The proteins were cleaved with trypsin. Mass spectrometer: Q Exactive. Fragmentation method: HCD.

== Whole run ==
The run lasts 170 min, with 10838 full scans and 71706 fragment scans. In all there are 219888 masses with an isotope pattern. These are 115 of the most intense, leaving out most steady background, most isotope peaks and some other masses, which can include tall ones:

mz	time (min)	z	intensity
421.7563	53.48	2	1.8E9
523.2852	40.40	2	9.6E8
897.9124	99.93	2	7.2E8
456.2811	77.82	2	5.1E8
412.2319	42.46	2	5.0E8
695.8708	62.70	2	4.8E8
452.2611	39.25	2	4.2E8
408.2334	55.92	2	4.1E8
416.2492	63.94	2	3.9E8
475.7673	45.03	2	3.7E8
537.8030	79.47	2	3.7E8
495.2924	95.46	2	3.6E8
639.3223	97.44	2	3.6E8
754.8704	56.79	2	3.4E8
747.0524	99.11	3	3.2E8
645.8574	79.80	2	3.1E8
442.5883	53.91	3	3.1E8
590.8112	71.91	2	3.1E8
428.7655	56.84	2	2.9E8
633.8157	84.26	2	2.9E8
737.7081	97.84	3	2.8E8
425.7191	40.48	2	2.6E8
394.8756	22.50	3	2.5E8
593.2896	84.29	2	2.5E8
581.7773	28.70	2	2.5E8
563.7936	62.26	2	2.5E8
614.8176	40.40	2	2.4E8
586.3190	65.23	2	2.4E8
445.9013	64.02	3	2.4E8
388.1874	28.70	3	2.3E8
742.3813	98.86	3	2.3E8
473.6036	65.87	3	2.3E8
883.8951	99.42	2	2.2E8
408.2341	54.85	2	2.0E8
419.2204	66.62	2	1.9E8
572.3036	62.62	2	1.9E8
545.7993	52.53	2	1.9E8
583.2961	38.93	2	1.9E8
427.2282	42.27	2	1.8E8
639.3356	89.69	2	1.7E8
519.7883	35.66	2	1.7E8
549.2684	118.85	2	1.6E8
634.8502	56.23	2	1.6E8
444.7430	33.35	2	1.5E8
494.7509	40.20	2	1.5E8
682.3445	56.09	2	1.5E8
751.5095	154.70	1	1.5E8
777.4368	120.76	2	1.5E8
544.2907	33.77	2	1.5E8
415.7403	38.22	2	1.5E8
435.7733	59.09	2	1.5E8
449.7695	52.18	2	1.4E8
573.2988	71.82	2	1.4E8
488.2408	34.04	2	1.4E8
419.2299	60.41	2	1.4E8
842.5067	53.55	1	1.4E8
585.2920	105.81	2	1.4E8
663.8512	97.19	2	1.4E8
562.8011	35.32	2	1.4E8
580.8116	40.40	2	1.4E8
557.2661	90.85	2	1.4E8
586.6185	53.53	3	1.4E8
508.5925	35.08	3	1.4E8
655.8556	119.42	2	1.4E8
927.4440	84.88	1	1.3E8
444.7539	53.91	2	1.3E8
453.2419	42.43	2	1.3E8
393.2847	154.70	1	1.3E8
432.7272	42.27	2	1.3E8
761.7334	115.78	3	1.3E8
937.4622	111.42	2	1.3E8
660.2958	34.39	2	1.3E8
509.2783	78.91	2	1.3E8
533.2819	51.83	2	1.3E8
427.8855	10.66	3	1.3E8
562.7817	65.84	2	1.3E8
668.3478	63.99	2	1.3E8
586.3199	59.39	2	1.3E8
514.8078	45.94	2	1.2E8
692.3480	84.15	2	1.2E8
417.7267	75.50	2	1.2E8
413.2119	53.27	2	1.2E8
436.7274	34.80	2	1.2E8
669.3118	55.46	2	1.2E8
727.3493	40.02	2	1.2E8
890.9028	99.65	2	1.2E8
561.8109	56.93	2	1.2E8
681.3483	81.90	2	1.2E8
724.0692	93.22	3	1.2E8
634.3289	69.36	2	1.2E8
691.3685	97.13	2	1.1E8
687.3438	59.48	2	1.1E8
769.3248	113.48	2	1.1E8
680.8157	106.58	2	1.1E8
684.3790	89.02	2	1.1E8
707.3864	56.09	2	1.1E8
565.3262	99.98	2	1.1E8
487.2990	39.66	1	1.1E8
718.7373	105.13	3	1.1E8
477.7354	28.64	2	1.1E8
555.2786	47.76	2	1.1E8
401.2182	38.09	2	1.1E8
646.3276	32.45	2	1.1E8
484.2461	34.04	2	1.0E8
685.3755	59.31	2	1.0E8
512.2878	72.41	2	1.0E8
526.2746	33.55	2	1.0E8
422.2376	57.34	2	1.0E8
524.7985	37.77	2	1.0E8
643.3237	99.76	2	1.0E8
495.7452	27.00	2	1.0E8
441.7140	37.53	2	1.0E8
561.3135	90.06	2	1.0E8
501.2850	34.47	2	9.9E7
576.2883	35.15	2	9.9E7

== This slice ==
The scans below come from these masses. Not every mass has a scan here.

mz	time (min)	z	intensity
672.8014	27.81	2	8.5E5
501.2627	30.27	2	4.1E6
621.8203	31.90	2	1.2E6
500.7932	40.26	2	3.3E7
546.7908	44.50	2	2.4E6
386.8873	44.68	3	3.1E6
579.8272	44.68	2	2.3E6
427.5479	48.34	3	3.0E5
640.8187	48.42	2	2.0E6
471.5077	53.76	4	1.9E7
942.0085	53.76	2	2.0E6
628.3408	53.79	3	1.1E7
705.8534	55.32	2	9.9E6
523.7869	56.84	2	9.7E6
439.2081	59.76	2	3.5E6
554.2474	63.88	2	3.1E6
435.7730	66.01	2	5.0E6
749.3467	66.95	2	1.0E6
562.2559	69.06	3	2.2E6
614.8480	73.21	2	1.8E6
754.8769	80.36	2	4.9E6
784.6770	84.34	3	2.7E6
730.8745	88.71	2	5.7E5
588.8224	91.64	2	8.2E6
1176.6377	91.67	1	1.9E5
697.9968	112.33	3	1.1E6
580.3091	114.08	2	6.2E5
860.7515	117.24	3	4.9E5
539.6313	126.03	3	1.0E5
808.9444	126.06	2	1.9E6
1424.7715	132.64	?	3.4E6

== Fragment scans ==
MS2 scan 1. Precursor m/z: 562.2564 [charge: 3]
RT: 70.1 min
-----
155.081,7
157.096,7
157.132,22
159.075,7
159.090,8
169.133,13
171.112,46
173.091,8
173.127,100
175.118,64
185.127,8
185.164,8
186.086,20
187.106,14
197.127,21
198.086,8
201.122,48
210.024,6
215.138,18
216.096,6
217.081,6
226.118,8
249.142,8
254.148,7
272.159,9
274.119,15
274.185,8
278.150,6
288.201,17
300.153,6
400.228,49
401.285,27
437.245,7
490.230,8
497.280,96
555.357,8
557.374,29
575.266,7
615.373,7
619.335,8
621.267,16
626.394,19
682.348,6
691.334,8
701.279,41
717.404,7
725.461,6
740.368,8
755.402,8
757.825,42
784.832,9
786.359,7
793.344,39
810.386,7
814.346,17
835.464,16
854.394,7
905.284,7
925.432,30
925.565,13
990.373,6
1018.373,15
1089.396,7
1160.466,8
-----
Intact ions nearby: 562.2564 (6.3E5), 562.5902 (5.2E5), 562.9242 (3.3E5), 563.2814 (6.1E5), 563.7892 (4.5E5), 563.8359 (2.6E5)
Annotated peaks: nothing assigned
Proposed sequence: no confident match

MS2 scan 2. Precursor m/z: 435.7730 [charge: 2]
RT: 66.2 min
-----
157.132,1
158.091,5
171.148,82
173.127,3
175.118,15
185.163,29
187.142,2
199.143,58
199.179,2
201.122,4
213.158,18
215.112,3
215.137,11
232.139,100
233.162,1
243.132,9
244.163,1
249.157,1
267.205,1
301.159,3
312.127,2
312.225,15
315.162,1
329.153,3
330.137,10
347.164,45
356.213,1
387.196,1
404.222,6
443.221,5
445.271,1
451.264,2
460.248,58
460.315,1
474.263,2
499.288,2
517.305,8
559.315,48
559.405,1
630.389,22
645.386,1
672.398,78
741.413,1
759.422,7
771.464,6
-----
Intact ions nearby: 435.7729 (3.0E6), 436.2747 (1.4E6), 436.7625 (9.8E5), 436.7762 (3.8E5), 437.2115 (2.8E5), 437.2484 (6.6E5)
Annotated peaks: y(1) +R = 175.12, y(2) +G = 232.14, y(3) +N[Deamidated] = 347.16, y(4) +L = 460.25, y(5) +V = 559.32, y(6) +I = 672.40, y(7) +V = 771.46, b(2) +VV = 199.14, b(3) +I = 312.23, y(1)-NH3 = 158.09, y(2)-NH3 = 215.11, y(3)-H2O = 329.15, y(3)-NH3 = 330.14, y(4)-NH3 = 443.22, a(2) = 171.15, internal-VI-CO = 185.16, internal-VI = 213.16
Proposed sequence: VVIVLN[Deamidated]GR
Posterior probability: 99%
Other contenders: none close

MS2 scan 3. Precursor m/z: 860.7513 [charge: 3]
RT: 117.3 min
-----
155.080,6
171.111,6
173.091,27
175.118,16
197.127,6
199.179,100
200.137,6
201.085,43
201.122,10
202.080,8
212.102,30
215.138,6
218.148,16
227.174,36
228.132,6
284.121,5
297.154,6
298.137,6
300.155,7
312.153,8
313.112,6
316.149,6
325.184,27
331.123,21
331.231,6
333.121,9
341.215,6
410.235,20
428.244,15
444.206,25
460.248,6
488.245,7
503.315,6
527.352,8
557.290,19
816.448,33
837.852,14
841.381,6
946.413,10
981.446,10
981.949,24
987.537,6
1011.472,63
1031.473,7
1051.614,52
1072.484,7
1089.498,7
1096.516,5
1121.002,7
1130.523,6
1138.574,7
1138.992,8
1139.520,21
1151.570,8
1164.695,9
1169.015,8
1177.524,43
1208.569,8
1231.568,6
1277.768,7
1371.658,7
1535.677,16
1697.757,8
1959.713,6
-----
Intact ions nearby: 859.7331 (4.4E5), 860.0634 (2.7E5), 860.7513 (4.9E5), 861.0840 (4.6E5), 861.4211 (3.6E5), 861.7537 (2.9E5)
Annotated peaks: y(2) +AK = 218.15, y(3) +I = 331.23, y(5) +AT = 503.32, y(12) = 1208.57, y(13) +Y = 1371.66, y(15) +YY = 1697.76, y(18) 2+ +PNI = 1011.47, y(21) 2+ +NSM = 1177.52, b(2) +LI = 227.17, b(3) +N = 341.22, b(4) +S = 428.24, y(2)-H2O = 200.14, y(2)-NH3 = 201.12, y(21)-NH3 2+ = 1169.02, b(4)-H2O = 410.24, a(2) = 199.18, internal-PNI = 325.18, internal-NSM = 333.12, internal-PNIY = 488.25
Proposed sequence: LINSMPNIYYYAANNPSEATIAK and a sodium ion in place of a proton (+21.982 Da), position not fixed by the fragments
Posterior probability: 40%
Other contenders: anything else [60%]

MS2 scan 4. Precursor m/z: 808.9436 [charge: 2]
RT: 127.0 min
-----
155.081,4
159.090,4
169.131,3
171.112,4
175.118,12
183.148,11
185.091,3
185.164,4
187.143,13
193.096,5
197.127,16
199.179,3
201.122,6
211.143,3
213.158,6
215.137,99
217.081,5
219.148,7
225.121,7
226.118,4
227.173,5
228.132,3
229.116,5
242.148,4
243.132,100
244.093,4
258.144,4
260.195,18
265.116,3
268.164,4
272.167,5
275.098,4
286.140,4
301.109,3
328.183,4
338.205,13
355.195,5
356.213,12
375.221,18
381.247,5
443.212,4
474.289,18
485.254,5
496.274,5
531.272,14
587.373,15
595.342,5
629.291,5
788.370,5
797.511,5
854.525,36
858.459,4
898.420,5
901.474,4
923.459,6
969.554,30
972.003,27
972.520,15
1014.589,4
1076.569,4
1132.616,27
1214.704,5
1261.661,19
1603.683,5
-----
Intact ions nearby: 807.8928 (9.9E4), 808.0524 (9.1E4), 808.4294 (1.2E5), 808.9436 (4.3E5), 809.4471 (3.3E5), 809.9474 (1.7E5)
Annotated peaks: y(2) +IK = 260.20, y(3) +D = 375.22, y(4) +V = 474.29, y(5) +L = 587.37, y(7) +PI = 797.51, y(8) +G = 854.53, y(9) +D = 969.55, y(10) +Y = 1132.62, y(11) +E = 1261.66, b(2) +EI = 243.13, b(3) +L = 356.21, b(4) +E = 485.25, b(2)-H2O = 225.12, b(3)-H2O = 338.21, a(2) = 215.14, internal-GP = 155.08, internal-PI-CO = 183.15, internal-LV-CO = 185.16, internal-IL-CO = 199.18, internal-DI-CO = 201.12, internal-PI = 211.14, internal-LV = 213.16, internal-IL = 227.17, internal-DI = 229.12, internal-GPI = 268.16, internal-LVD = 328.18, internal-GPIL = 381.25
Proposed sequence: EILEYDGPILVDIK
Posterior probability: 99%
Other contenders: none close

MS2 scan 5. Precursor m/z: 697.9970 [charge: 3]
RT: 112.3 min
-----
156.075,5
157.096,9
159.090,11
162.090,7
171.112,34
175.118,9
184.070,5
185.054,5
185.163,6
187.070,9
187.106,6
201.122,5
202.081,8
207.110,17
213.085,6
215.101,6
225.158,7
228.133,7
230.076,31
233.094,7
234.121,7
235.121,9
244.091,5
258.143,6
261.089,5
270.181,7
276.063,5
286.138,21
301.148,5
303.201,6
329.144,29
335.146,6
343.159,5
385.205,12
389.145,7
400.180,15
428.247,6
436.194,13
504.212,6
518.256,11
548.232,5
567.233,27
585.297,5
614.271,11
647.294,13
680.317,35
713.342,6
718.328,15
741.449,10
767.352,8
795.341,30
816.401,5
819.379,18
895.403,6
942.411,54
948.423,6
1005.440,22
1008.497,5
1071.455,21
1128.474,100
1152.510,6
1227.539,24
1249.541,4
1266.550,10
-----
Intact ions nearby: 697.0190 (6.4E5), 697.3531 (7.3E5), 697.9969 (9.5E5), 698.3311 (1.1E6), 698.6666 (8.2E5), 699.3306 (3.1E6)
Annotated peaks: nothing assigned
Proposed sequence: none found

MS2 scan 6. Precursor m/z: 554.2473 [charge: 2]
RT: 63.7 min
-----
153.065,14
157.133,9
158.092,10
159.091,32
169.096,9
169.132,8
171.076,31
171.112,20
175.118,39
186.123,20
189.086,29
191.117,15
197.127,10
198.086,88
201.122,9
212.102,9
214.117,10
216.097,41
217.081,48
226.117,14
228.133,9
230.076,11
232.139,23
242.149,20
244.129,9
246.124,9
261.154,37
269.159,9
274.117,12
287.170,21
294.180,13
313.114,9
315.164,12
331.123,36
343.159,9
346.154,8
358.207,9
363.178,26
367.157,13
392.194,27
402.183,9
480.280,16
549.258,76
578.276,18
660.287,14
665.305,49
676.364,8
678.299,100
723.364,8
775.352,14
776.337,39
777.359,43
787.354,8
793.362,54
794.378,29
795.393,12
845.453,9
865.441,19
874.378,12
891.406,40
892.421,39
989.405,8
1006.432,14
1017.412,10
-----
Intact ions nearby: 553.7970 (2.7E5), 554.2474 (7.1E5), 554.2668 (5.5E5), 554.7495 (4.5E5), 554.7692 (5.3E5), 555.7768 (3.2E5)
Annotated peaks: y(1) +R = 175.12, y(2) +G = 232.14, y(3) +M = 363.18, y(4) +W = 549.26, y(5) +E = 678.30, y(7) +NV = 891.41, y(8) +D = 1006.43, b(2) +TD = 217.08, b(3) +N = 331.12, y(1)-NH3 = 158.09, y(3)-NH3 = 346.15, y(5)-H2O = 660.29, y(7)-NH3 = 874.38, y(8)-NH3 = 989.41, b(3)-H2O = 313.11, a(2) = 189.09, internal-NVE = 343.16, imm W = 159.09
Proposed sequence: TDNVEWMGR
Posterior probability: 99%
Other contenders: none close

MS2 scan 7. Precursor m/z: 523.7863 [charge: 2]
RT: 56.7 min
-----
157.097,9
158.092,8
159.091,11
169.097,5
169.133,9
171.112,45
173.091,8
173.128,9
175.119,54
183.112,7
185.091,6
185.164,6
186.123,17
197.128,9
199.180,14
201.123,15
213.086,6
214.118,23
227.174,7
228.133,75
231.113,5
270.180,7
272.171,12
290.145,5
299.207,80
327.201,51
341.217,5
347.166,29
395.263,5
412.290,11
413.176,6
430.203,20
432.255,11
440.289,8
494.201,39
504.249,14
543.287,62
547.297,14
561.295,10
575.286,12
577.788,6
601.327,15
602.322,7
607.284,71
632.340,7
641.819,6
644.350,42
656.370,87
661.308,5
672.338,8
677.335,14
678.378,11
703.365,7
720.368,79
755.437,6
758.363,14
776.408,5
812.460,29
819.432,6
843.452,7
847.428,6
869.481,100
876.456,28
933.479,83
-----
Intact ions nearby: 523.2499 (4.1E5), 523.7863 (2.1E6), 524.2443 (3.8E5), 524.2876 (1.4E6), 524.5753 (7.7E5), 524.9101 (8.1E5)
Annotated peaks: y(1) +R = 175.12, y(2) +D = 290.15, y(3) +G = 347.17, y(4) +M[Oxidation] = 494.20, y(5) +I = 607.28, y(6) +I = 720.37, y(7) +V = 819.43, y(8) +G = 876.46, y(9) +G = 933.48, b(2) +IG = 171.11, b(3) +G = 228.13, b(4) +V = 327.20, b(5) +I = 440.29, y(1)-NH3 = 158.09, y(4)-CH4SO = 430.20, y(5)-CH4SO = 543.29, y(6)-CH4SO = 656.37, y(7)-CH4SO = 755.44, y(8)-CH4SO = 812.46, y(9)-CH4SO = 869.48, a(4) = 299.21, a(5) = 412.29, internal-GV = 157.10, internal-II-CO = 199.18, internal-GGV = 214.12, internal-II = 227.17, internal-GVI = 270.18
Proposed sequence: IGGVIIM[Oxidation]GDR
Posterior probability: 99%
Other contenders: none close

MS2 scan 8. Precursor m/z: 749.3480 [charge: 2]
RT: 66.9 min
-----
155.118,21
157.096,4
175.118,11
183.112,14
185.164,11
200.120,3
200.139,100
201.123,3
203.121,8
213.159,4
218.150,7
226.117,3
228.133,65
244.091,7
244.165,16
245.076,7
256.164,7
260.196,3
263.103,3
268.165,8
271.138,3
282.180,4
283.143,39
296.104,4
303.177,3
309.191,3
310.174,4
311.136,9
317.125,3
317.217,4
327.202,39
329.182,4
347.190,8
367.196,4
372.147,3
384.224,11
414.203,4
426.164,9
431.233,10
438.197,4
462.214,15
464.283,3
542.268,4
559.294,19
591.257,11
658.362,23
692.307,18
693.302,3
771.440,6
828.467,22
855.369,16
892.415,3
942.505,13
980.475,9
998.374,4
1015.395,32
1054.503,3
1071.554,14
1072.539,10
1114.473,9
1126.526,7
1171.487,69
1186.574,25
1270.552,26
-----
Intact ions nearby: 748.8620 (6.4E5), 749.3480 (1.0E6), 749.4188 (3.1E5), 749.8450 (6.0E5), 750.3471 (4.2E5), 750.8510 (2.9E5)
Annotated peaks: y(2) +AK = 218.15, y(3) +E = 347.19, y(4) +D = 462.21, y(5) +E = 591.26, y(6) +T = 692.31, y(7) +Y = 855.37, y(8) +C[Carbamidomethyl] = 1015.40, y(9) +V = 1114.47, y(10) +G = 1171.49, y(11) +V = 1270.55, b(2) +NL = 228.13, b(3) +V = 327.20, b(4) +G = 384.22, y(2)-NH3 = 201.12, y(3)-H2O = 329.18, y(8)-NH3 = 998.37, b(3)-H2O = 309.19, b(3)-NH3 = 310.17, b(4)-NH3 = 367.20, a(2) = 200.14, internal-VG = 157.10, internal-LV-CO = 185.16, internal-LV = 213.16, internal-ED = 245.08, internal-VGV = 256.16, internal-GVC[Carbamidomethyl] = 317.13
Proposed sequence: NLVGVC[Carbamidomethyl]YTEDEAK
Posterior probability: 99%
Other contenders: none close
Further peaks fit a co-eluting peptide: YFDENGLVQQQR [z=2] - y(1) = 175.12, y(2) = 303.18, b(2) = 311.14, b(3) = 426.16, y(3) = 431.23, y(4) = 559.29, y(5) = 658.36, y(6) = 771.44, y(7) = 828.47, y(8) = 942.51, y(9) = 1071.55, y(10) = 1186.57

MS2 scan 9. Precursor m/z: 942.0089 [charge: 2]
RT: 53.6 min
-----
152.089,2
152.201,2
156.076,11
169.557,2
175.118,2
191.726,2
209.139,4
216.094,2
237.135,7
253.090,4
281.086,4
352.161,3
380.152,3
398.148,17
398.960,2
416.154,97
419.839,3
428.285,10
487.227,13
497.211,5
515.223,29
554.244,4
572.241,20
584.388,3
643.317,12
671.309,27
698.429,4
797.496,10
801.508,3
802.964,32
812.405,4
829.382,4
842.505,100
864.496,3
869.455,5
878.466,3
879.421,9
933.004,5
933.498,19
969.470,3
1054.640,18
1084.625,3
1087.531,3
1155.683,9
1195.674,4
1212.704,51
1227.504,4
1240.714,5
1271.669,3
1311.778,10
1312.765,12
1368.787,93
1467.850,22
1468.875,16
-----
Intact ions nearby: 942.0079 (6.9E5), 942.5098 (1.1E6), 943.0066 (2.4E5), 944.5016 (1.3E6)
Annotated peaks: y(4) = 428.29, y(5) +R = 584.39, y(6) +N = 698.43, y(7) +V = 797.50, y(10) +GTV = 1054.64, y(11) +T = 1155.68, y(12) +G = 1212.70, y(13) +V = 1311.78, y(14) +G = 1368.79, y(15) +V = 1467.85, y(16) 2+ +H = 802.96, b(3) +YDH = 416.15, b(4) +V = 515.22, b(5) +G = 572.24, b(6) +V = 671.31, b(8) +GT = 829.38, b(16) 2+ = 812.41, y(12)-NH3 = 1195.67, b(3)-H2O = 398.15, b(4)-H2O = 497.21, a(4) = 487.23, a(6) = 643.32, precursor-H2O 2+ = 933.00, precursor-NH3 2+ = 933.50, internal-HV-CO = 209.14, internal-HV = 237.14, internal-DH = 253.09, internal-DHV = 352.16
Proposed sequence: YDHVGVGTGTVVNRPAIK
Posterior probability: 99%
Other contenders: none close

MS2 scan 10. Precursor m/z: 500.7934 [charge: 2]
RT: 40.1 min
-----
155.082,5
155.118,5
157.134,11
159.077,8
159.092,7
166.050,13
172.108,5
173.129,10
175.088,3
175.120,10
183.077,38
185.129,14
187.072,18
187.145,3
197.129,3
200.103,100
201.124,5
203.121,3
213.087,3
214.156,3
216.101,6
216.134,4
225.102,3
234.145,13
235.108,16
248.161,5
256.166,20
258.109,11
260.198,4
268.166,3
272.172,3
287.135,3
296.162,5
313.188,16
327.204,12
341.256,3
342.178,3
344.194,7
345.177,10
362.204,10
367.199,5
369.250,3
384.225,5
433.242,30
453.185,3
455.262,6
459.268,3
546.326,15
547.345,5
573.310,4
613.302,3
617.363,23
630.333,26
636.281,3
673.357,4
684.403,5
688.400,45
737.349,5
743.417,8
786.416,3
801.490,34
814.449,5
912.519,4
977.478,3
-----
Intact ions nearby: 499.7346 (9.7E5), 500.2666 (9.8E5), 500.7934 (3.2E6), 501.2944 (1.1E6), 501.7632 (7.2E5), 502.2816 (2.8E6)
Annotated peaks: y(2) +SK = 234.15, y(3) +Q = 362.20, y(4) +A = 433.24, y(5) +I = 546.33, y(6) +A = 617.36, y(7) +A = 688.40, y(8) +I = 801.49, b(2) +AQ = 200.10, b(3) +I = 313.19, b(4) +A = 384.23, b(5) +A = 455.26, y(2)-H2O = 216.13, y(3)-H2O = 344.19, y(3)-NH3 = 345.18, y(9)-NH3 = 912.52, b(2)-NH3 = 183.08, b(3)-NH3 = 296.16, b(4)-NH3 = 367.20, a(2) = 172.11, internal-IA-CO = 157.13, internal-IA = 185.13, internal-IAA = 256.17, internal-AQS = 287.14, internal-AAIA = 327.20, internal-IAAI = 369.25
Proposed sequence: AQIAAIAQSK
Posterior probability: 99%
Other contenders: none close

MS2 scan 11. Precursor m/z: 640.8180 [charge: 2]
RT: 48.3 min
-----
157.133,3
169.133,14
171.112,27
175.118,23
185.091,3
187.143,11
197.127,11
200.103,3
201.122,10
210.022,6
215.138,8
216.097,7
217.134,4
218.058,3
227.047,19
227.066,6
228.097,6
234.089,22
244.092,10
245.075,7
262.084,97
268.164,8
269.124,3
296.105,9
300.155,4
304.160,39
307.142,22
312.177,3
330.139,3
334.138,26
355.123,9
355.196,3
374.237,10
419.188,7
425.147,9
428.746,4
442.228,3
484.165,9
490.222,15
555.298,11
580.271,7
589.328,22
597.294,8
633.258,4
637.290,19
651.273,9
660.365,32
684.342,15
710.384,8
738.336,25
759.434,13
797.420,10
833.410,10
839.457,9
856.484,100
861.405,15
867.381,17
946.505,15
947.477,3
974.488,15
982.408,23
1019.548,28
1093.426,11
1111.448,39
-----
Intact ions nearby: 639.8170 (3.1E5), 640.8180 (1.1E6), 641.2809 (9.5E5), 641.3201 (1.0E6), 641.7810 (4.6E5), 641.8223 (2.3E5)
Annotated peaks: y(3) +NLK = 374.24, y(5) +SQ = 589.33, y(6) +A = 660.37, y(7) +V = 759.43, y(8) +P = 856.48, y(8) 2+ = 428.75, y(9) +Y = 1019.55, b(2) +TC[Carbamidomethyl] = 262.08, b(3) +Y = 425.15, y(8)-NH3 = 839.46, a(2) = 234.09, internal-PVA = 268.16, internal-SQN = 330.14, internal-PVAS = 355.20, internal-PVASQN = 597.29
Proposed sequence: TC[Carbamidomethyl]YPVASQNLK
Posterior probability: 99%
Other contenders: none close

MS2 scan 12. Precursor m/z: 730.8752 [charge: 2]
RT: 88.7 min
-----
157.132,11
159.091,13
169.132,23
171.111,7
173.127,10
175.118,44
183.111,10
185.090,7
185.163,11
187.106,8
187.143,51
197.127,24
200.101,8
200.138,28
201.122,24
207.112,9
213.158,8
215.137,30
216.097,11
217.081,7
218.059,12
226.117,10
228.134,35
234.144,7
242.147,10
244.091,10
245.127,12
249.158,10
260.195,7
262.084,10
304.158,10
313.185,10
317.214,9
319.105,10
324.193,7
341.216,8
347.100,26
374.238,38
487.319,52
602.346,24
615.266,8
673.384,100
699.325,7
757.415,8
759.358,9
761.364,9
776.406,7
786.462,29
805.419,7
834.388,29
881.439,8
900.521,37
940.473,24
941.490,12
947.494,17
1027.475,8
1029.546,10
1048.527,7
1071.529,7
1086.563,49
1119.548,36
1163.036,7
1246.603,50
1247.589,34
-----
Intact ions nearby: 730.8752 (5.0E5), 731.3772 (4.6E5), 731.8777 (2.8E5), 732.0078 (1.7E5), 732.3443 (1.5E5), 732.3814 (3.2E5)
Annotated peaks: y(2) +LK = 260.20, y(3) +G = 317.21, y(4) +G = 374.24, y(5) +L = 487.32, y(6) +D = 602.35, y(7) +A = 673.38, y(8) +I = 786.46, y(9) +N = 900.52, y(10) +E = 1029.55, y(11) +G = 1086.56, y(12) +C[Carbamidomethyl] = 1246.60, b(2) +LT = 215.14, b(2)-H2O = 197.13, a(2) = 187.14, internal-LG = 171.11, internal-NI-CO = 200.14, internal-EN-CO = 216.10, internal-C[Carbamidomethyl]G = 218.06, internal-NI = 228.13, internal-EN = 244.09, internal-TC[Carbamidomethyl] = 262.08, internal-TC[Carbamidomethyl]G = 319.11, internal-LGGL = 341.22, internal-C[Carbamidomethyl]GE = 347.10
Proposed sequence: LTC[Carbamidomethyl]GENIADLGGLK
Posterior probability: 99%
Other contenders: none close

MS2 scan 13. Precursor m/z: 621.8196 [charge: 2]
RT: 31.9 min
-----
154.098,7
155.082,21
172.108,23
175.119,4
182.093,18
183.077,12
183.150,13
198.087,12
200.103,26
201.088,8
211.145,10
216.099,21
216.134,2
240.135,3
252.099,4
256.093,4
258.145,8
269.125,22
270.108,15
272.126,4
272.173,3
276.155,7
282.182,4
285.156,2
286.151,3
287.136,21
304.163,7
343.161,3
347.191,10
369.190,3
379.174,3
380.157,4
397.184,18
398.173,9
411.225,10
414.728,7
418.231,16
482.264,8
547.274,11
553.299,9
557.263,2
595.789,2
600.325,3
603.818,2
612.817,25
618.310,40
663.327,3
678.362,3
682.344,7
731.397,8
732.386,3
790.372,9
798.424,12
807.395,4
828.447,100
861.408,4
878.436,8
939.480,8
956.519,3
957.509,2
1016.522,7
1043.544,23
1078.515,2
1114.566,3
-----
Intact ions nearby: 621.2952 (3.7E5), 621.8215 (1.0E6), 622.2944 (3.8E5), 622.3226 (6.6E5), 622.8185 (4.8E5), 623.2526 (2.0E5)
Annotated peaks: y(2) +EK = 276.16, y(3) +A = 347.19, y(4) +A = 418.23, y(5) +E = 547.27, y(6) +A = 618.31, y(7) +I = 731.40, y(8) +P = 828.45, y(8) 2+ = 414.73, y(9) +Q = 956.52, y(10) +S = 1043.54, y(11) +A = 1114.57, b(2) +QA = 200.10, b(3) +S = 287.14, y(2)-H2O = 258.15, y(9)-NH3 = 939.48, b(2)-H2O = 182.09, b(2)-NH3 = 183.08, b(3)-H2O = 269.13, b(3)-NH3 = 270.11, b(4)-H2O = 397.18, b(4)-NH3 = 398.17, b(7)-H2O = 678.36, b(8)-H2O = 807.40, b(9)-H2O = 878.44, b(11)-H2O = 1078.52, a(2) = 172.11, precursor-H2O 2+ = 612.82, internal-PI-CO = 183.15, internal-SQ-H2O = 198.09, internal-AE = 201.09, internal-PI = 211.15, internal-SQ = 216.10, internal-AEA = 272.13, internal-PIA = 282.18, internal-AEAA = 343.16, internal-PIAE = 411.23, internal-PIAEA = 482.26, internal-PIAEAA = 553.30
Proposed sequence: QASQPIAEAAEK
Posterior probability: 99%
Other contenders: none close

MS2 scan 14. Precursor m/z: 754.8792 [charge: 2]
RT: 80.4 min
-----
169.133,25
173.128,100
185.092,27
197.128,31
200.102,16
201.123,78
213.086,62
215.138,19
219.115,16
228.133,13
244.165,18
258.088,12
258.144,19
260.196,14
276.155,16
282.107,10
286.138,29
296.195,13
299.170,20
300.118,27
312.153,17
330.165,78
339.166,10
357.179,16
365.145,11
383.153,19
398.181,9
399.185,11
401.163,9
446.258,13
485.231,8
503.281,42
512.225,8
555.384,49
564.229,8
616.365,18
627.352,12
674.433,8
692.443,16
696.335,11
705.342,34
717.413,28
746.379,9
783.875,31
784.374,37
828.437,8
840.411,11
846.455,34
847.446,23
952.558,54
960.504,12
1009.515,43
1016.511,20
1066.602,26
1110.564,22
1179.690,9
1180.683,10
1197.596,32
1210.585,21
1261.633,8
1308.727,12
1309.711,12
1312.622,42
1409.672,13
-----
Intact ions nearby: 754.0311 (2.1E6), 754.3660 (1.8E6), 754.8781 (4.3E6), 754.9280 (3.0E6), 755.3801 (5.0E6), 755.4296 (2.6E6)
Annotated peaks: nothing assigned
Proposed sequence: no peptide assigned

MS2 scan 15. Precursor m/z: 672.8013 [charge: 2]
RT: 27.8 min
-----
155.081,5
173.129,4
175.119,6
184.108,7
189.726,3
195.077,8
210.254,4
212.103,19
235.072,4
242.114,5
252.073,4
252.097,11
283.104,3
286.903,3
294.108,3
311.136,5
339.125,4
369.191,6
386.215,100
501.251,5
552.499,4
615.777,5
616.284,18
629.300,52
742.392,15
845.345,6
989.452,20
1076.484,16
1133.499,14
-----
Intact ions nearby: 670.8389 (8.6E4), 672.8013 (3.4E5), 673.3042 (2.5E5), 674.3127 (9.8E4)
Annotated peaks: y(1) +R = 175.12, y(3) +PN = 386.22, y(4) +D = 501.25, y(6) +GA = 629.30, y(7) +I = 742.39, y(9) +SC[Carbamidomethyl] = 989.45, y(10) +S = 1076.48, y(11) +G = 1133.50, y(12) 2+ +P = 615.78, b(2) +NP = 212.10, y(3)-NH3 = 369.19, b(2)-NH3 = 195.08, b(3)-NH3 = 252.10, b(4)-NH3 = 339.13, a(2) = 184.11, internal-PG = 155.08, internal-PGS = 242.11
Proposed sequence: NPGSSC[Carbamidomethyl]IGADPNR
Posterior probability: 99%
Other contenders: none close

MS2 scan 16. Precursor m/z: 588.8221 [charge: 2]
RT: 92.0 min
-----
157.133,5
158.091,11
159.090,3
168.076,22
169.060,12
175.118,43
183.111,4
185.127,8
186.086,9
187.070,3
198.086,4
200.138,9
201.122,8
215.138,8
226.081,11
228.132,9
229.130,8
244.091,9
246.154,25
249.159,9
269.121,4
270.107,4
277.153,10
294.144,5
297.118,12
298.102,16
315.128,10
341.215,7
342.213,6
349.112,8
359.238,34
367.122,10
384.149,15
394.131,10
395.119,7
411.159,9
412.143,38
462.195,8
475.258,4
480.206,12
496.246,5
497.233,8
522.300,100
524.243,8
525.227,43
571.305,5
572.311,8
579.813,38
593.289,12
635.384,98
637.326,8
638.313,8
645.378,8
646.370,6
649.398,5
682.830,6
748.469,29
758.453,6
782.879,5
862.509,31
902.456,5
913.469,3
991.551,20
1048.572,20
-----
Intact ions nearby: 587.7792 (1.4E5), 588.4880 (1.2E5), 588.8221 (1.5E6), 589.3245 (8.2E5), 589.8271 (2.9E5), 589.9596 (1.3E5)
Annotated peaks: y(1) +R = 175.12, y(2) +A = 246.15, y(3) +L = 359.24, y(4) +Y = 522.30, y(5) +L = 635.38, y(6) +L = 748.47, y(7) +N = 862.51, y(8) +E = 991.55, y(9) +G = 1048.57, b(2) +QG = 186.09, b(3) +E = 315.13, y(2)-NH3 = 229.13, y(3)-NH3 = 342.21, b(2)-H2O = 168.08, b(2)-NH3 = 169.06, b(3)-H2O = 297.12, b(3)-NH3 = 298.10, b(4)-H2O = 411.16, b(4)-NH3 = 412.14, b(5)-H2O = 524.24, b(5)-NH3 = 525.23, b(6)-H2O = 637.33, b(6)-NH3 = 638.31, b(8)-H2O = 913.47, a(2) = 158.09, precursor-H2O 2+ = 579.81, internal-LA-CO = 157.13, internal-LA = 185.13, internal-GE = 187.07, internal-NL-CO = 200.14, internal-EN-H2O = 226.08, internal-NL = 228.13, internal-EN = 244.09, internal-LY-CO = 249.16, internal-LY = 277.15, internal-NLL = 341.22
Proposed sequence: QGENLLYLAR
Posterior probability: 99%
Other contenders: none close

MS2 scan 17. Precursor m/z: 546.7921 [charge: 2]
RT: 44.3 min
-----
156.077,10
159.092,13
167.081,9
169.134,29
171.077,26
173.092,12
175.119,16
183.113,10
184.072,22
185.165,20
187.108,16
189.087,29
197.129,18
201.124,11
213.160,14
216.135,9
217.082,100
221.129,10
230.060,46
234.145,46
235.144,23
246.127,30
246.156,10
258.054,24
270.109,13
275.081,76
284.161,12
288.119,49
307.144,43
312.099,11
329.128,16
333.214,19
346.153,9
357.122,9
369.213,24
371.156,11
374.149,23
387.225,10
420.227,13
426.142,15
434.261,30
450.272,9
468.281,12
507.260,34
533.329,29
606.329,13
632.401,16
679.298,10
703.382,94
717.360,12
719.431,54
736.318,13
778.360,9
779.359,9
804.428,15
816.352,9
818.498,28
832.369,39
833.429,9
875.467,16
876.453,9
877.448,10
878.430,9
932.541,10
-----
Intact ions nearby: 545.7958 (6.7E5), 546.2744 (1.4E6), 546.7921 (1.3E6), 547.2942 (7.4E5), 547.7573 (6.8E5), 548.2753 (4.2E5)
Annotated peaks: y(2) +SK = 234.15, y(3) +V = 333.21, y(4) +T = 434.26, y(5) +V = 533.33, y(6) +V = 632.40, y(7) +S = 719.43, y(8) +V = 818.50, y(9) +N = 932.54, b(2) +C[Carbamidomethyl]N = 275.08, b(3) +V = 374.15, y(2)-H2O = 216.14, b(2)-NH3 = 258.05, b(3)-NH3 = 357.12, a(3) = 346.15, internal-SVVT = 387.23
Proposed sequence: C[Carbamidomethyl]NVSVVTVSK
Posterior probability: 99%
Other contenders: none close

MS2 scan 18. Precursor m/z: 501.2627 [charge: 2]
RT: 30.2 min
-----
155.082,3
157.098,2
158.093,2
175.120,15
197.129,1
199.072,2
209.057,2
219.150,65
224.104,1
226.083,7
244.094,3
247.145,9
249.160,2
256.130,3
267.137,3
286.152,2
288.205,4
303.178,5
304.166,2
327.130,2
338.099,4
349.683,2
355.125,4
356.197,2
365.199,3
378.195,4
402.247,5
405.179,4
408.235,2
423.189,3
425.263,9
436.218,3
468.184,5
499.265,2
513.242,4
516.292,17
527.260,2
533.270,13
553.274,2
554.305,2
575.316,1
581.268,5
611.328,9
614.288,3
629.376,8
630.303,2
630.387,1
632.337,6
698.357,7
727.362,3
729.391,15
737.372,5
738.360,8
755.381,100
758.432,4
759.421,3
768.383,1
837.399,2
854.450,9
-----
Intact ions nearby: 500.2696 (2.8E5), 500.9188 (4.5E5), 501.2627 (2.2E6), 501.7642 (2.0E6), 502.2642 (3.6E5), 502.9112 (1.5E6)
Annotated peaks: y(1) +R = 175.12, y(2) +I = 288.21, y(3) +H = 425.26, y(4) +E = 554.31, y(5) +G = 611.33, y(6) +S = 698.36, y(6) 2+ = 349.68, y(7) +G = 755.38, y(7) 2+ = 378.20, y(8) +V = 854.45, b(2) +FV = 247.15, b(3) +G = 304.17, y(1)-NH3 = 158.09, y(3)-NH3 = 408.24, y(7)-H2O = 737.37, y(7)-NH3 = 738.36, a(2) = 219.15, internal-VG = 157.10
Proposed sequence: FVGSGEHIR
Posterior probability: 99%
Other contenders: none close

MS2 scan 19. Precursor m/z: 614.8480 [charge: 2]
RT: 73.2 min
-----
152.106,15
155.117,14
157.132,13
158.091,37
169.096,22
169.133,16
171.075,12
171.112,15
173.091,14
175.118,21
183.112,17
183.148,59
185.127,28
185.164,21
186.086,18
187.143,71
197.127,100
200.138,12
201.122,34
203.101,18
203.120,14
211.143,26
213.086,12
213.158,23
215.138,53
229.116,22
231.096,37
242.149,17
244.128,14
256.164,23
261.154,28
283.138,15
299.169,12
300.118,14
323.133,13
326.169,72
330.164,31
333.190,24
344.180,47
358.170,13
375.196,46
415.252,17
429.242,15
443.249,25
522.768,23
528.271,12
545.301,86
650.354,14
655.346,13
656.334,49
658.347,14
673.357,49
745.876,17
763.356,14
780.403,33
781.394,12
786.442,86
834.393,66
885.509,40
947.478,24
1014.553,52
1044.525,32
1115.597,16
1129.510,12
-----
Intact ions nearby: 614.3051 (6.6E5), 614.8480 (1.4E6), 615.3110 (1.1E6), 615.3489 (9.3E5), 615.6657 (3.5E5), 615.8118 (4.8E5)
Annotated peaks: y(2) +NK = 261.15, y(3) +N = 375.20, y(5) +GL = 545.30, y(6) +Q = 673.36, y(7) +L = 786.44, y(8) +V = 885.51, y(9) +E = 1014.55, y(10) +T = 1115.60, b(2) +LT = 215.14, b(3) +E = 344.18, b(4) +V = 443.25, y(2)-NH3 = 244.13, y(3)-NH3 = 358.17, y(5)-NH3 = 528.27, y(6)-NH3 = 656.33, b(2)-H2O = 197.13, b(3)-H2O = 326.17, a(2) = 187.14, a(4) = 415.25, internal-QG-CO = 158.09, internal-GL = 171.11, internal-VL-CO = 185.16, internal-QG = 186.09, internal-EV-CO = 201.12, internal-TE-CO = 203.10, internal-TE-H2O = 213.09, internal-VL = 213.16, internal-EV = 229.12, internal-TE = 231.10, internal-LQ = 242.15, internal-LQG = 299.17, internal-TEV = 330.16
Proposed sequence: LTEVLQGLNNK
Posterior probability: 99%
Other contenders: none close

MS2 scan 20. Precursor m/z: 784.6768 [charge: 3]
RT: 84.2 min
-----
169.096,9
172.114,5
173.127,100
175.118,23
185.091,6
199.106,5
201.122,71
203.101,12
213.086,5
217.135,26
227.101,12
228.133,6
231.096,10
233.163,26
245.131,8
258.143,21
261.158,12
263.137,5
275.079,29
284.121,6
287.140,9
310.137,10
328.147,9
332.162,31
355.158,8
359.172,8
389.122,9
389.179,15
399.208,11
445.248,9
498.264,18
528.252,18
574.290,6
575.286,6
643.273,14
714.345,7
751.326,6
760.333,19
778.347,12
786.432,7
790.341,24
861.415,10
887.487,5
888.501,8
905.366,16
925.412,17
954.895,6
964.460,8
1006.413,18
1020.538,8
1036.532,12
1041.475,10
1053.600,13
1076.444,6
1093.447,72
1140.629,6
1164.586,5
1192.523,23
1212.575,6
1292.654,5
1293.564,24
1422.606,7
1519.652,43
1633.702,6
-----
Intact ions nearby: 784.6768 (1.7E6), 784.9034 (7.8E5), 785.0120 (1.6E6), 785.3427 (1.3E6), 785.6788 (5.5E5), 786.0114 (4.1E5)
Annotated peaks: y(1) +R = 175.12, y(3) +SH = 399.21, y(4) +E = 528.25, y(5) +D = 643.27, y(6) +F = 790.34, y(7) +D = 905.37, y(8) +T = 1006.41, y(9) +S = 1093.45, y(10) +V = 1192.52, y(11) +T = 1293.56, y(12) +E = 1422.61, y(13) +P = 1519.65, y(13) 2+ = 760.33, y(14) +N = 1633.70, y(18) 2+ = 1076.44, b(2) +TV = 201.12, b(3) +M = 332.16, b(4) +I = 445.25, y(13)-H2O 2+ = 751.33, a(2) = 173.13, internal-PE-CO = 199.11, internal-ET-CO = 203.10, internal-ET-H2O = 213.09, internal-MI-CO = 217.14, internal-PE = 227.10, internal-IN = 228.13, internal-ET = 231.10, internal-MI = 245.13, internal-NC[Carbamidomethyl] = 275.08, internal-PET-H2O = 310.14, internal-PET = 328.15, internal-MIN = 359.17, internal-NC[Carbamidomethyl]N = 389.12
Proposed sequence: TVMINC[Carbamidomethyl]NPETVSTDFDESHR
Posterior probability: 99%
Other contenders: none close

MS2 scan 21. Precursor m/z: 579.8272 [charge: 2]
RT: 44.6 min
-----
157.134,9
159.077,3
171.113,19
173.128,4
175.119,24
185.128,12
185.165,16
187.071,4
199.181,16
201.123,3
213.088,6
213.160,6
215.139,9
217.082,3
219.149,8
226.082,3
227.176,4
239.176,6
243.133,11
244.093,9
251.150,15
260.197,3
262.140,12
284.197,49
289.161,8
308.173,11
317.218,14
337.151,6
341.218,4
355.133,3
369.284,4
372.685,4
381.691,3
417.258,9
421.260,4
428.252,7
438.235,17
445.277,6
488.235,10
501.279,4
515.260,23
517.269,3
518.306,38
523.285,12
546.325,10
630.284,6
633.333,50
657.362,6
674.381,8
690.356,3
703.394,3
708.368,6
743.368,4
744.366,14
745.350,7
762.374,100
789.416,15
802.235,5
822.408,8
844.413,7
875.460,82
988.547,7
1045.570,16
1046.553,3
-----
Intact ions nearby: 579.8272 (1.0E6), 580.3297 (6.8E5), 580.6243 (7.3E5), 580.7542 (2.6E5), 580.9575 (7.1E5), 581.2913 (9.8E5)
Annotated peaks: y(1) +R = 175.12, y(2) +N = 289.16, y(3) +K = 417.26, y(4) +T = 518.31, y(5) +D = 633.33, y(6) +E = 762.37, y(6) 2+ = 381.69, y(7) +I = 875.46, y(7) 2+ = 438.24, y(8) +I = 988.55, y(9) +G = 1045.57, y(9) 2+ = 523.29, b(2) +LG = 171.11, b(3) +I = 284.20, y(4)-NH3 = 501.28, y(6)-H2O = 744.37, y(6)-NH3 = 745.35, y(6)-H2O 2+ = 372.69, internal-II-CO = 199.18, internal-IE-CO = 215.14, internal-DT = 217.08, internal-II = 227.18, internal-IE = 243.13
Proposed sequence: LGIIEDTKNR
Posterior probability: 99%
Other contenders: none close

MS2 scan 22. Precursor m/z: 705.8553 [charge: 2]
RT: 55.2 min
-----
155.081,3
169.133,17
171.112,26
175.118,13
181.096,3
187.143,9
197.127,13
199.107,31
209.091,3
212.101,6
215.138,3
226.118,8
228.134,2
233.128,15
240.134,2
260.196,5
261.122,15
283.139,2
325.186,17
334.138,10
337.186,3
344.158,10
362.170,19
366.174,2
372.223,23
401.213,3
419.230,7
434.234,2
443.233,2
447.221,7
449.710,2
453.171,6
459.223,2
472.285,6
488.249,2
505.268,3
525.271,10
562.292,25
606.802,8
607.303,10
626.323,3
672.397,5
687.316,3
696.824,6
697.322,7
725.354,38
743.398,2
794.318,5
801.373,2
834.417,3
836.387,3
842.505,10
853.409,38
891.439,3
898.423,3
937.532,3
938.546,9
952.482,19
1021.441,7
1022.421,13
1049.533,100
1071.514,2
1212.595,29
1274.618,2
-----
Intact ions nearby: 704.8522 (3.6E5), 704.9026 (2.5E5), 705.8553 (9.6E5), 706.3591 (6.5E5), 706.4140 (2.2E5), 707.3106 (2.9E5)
Annotated peaks: y(1) +R = 175.12, y(4) +AST = 434.23, y(5) +A = 505.27, y(6) +G = 562.29, y(7) +Y = 725.35, y(8) +Q = 853.41, y(9) +V = 952.48, y(10) +P = 1049.53, y(10) 2+ = 525.27, y(11) +Y = 1212.60, y(11) 2+ = 606.80, b(2) +TP = 199.11, b(3) +Y = 362.17, b(4) +P = 459.22, y(5)-NH3 = 488.25, y(8)-NH3 = 836.39, b(2)-H2O = 181.10, b(3)-H2O = 344.16, a(2) = 171.11, internal-PV-CO = 169.13, internal-PV = 197.13, internal-VQ = 228.13, internal-PY-CO = 233.13, internal-PY = 261.12, internal-PVQ = 325.19, y(11) 2+ isotope = 607.30
Proposed sequence: TPYPVQYGAASTR
Posterior probability: 99%
Other contenders: none close

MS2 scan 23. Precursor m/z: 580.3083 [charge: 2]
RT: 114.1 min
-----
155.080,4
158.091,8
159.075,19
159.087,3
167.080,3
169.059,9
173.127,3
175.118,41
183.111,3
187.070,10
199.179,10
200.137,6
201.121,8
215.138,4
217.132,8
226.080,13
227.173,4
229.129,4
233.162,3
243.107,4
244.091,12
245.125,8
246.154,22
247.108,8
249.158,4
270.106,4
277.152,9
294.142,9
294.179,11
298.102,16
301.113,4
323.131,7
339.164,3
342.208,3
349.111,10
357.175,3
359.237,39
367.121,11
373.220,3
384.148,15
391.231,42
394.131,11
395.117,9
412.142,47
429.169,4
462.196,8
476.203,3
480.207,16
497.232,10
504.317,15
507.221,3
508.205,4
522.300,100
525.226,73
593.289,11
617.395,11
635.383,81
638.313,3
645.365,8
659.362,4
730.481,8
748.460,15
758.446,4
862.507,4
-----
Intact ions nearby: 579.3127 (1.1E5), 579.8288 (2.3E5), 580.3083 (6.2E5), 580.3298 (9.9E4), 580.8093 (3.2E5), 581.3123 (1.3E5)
Compared with scan 16, the neutral mass is about 17.03 Da lighter. Recurring here: scan 16's y(1), y(2), y(3), y(4), y(5), y(6) and y(7). Moved by the same mass: scan 16's b(2) to 169.06, b(3) to 298.10.
Annotated peaks: y(1) +R = 175.12, y(2) +A = 246.15, y(3) +L = 359.24, y(4) +Y = 522.30, y(5) +L = 635.38, y(6) +L = 748.46, y(7) +N = 862.51, b(2) +[Gln->pyro-Glu]-QG = 169.06, b(3) +E = 298.10, b(4) +N = 412.14, b(5) +L = 525.23, b(6) +L = 638.31, y(1)-NH3 = 158.09, y(2)-NH3 = 229.13, y(3)-NH3 = 342.21, b(4)-H2O = 394.13, b(4)-NH3 = 395.12, b(5)-H2O = 507.22, a(3) = 270.11, a(4) = 384.15, a(5) = 497.23, internal-GE-CO = 159.08, internal-GE = 187.07, internal-LL-CO = 199.18, internal-EN-H2O = 226.08, internal-LL = 227.17, internal-EN = 244.09, internal-LY-CO = 249.16, internal-LY = 277.15, internal-GEN = 301.11, internal-ENL-H2O = 339.16, internal-ENL = 357.18
Proposed sequence: [Gln->pyro-Glu]-QGENLLYLAR
Posterior probability: 99%
Other contenders: none close

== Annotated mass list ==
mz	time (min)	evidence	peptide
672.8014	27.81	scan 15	NPGSSC[Carbamidomethyl]IGADPNR
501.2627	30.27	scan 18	FVGSGEHIR
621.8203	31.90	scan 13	QASQPIAEAAEK
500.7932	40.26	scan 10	AQIAAIAQSK
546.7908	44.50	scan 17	C[Carbamidomethyl]NVSVVTVSK
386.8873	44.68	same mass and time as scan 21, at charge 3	LGIIEDTKNR
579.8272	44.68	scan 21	LGIIEDTKNR
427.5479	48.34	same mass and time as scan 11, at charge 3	TC[Carbamidomethyl]YPVASQNLK
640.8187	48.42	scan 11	TC[Carbamidomethyl]YPVASQNLK
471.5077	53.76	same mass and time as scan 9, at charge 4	YDHVGVGTGTVVNRPAIK
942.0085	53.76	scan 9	YDHVGVGTGTVVNRPAIK
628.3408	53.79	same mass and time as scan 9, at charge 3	YDHVGVGTGTVVNRPAIK
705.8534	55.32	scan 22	TPYPVQYGAASTR
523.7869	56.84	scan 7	IGGVIIM[Oxidation]GDR
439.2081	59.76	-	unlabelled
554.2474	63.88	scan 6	TDNVEWMGR
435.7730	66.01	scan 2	VVIVLN[Deamidated]GR
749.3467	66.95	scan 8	NLVGVC[Carbamidomethyl]YTEDEAK
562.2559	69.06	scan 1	unlabelled
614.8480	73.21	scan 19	LTEVLQGLNNK
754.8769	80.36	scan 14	unlabelled
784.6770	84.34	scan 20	TVMINC[Carbamidomethyl]NPETVSTDFDESHR
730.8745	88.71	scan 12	LTC[Carbamidomethyl]GENIADLGGLK
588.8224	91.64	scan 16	QGENLLYLAR
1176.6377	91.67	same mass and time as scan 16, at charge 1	QGENLLYLAR
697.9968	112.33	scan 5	unlabelled
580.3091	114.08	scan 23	[Gln->pyro-Glu]-QGENLLYLAR
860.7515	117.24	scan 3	LINSMPNIYYYAANNPSEATIAK with a sodium ion in place of a proton (+21.982 Da) (unlocalised) (only a guess)
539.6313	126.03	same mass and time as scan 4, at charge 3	EILEYDGPILVDIK
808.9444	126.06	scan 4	EILEYDGPILVDIK
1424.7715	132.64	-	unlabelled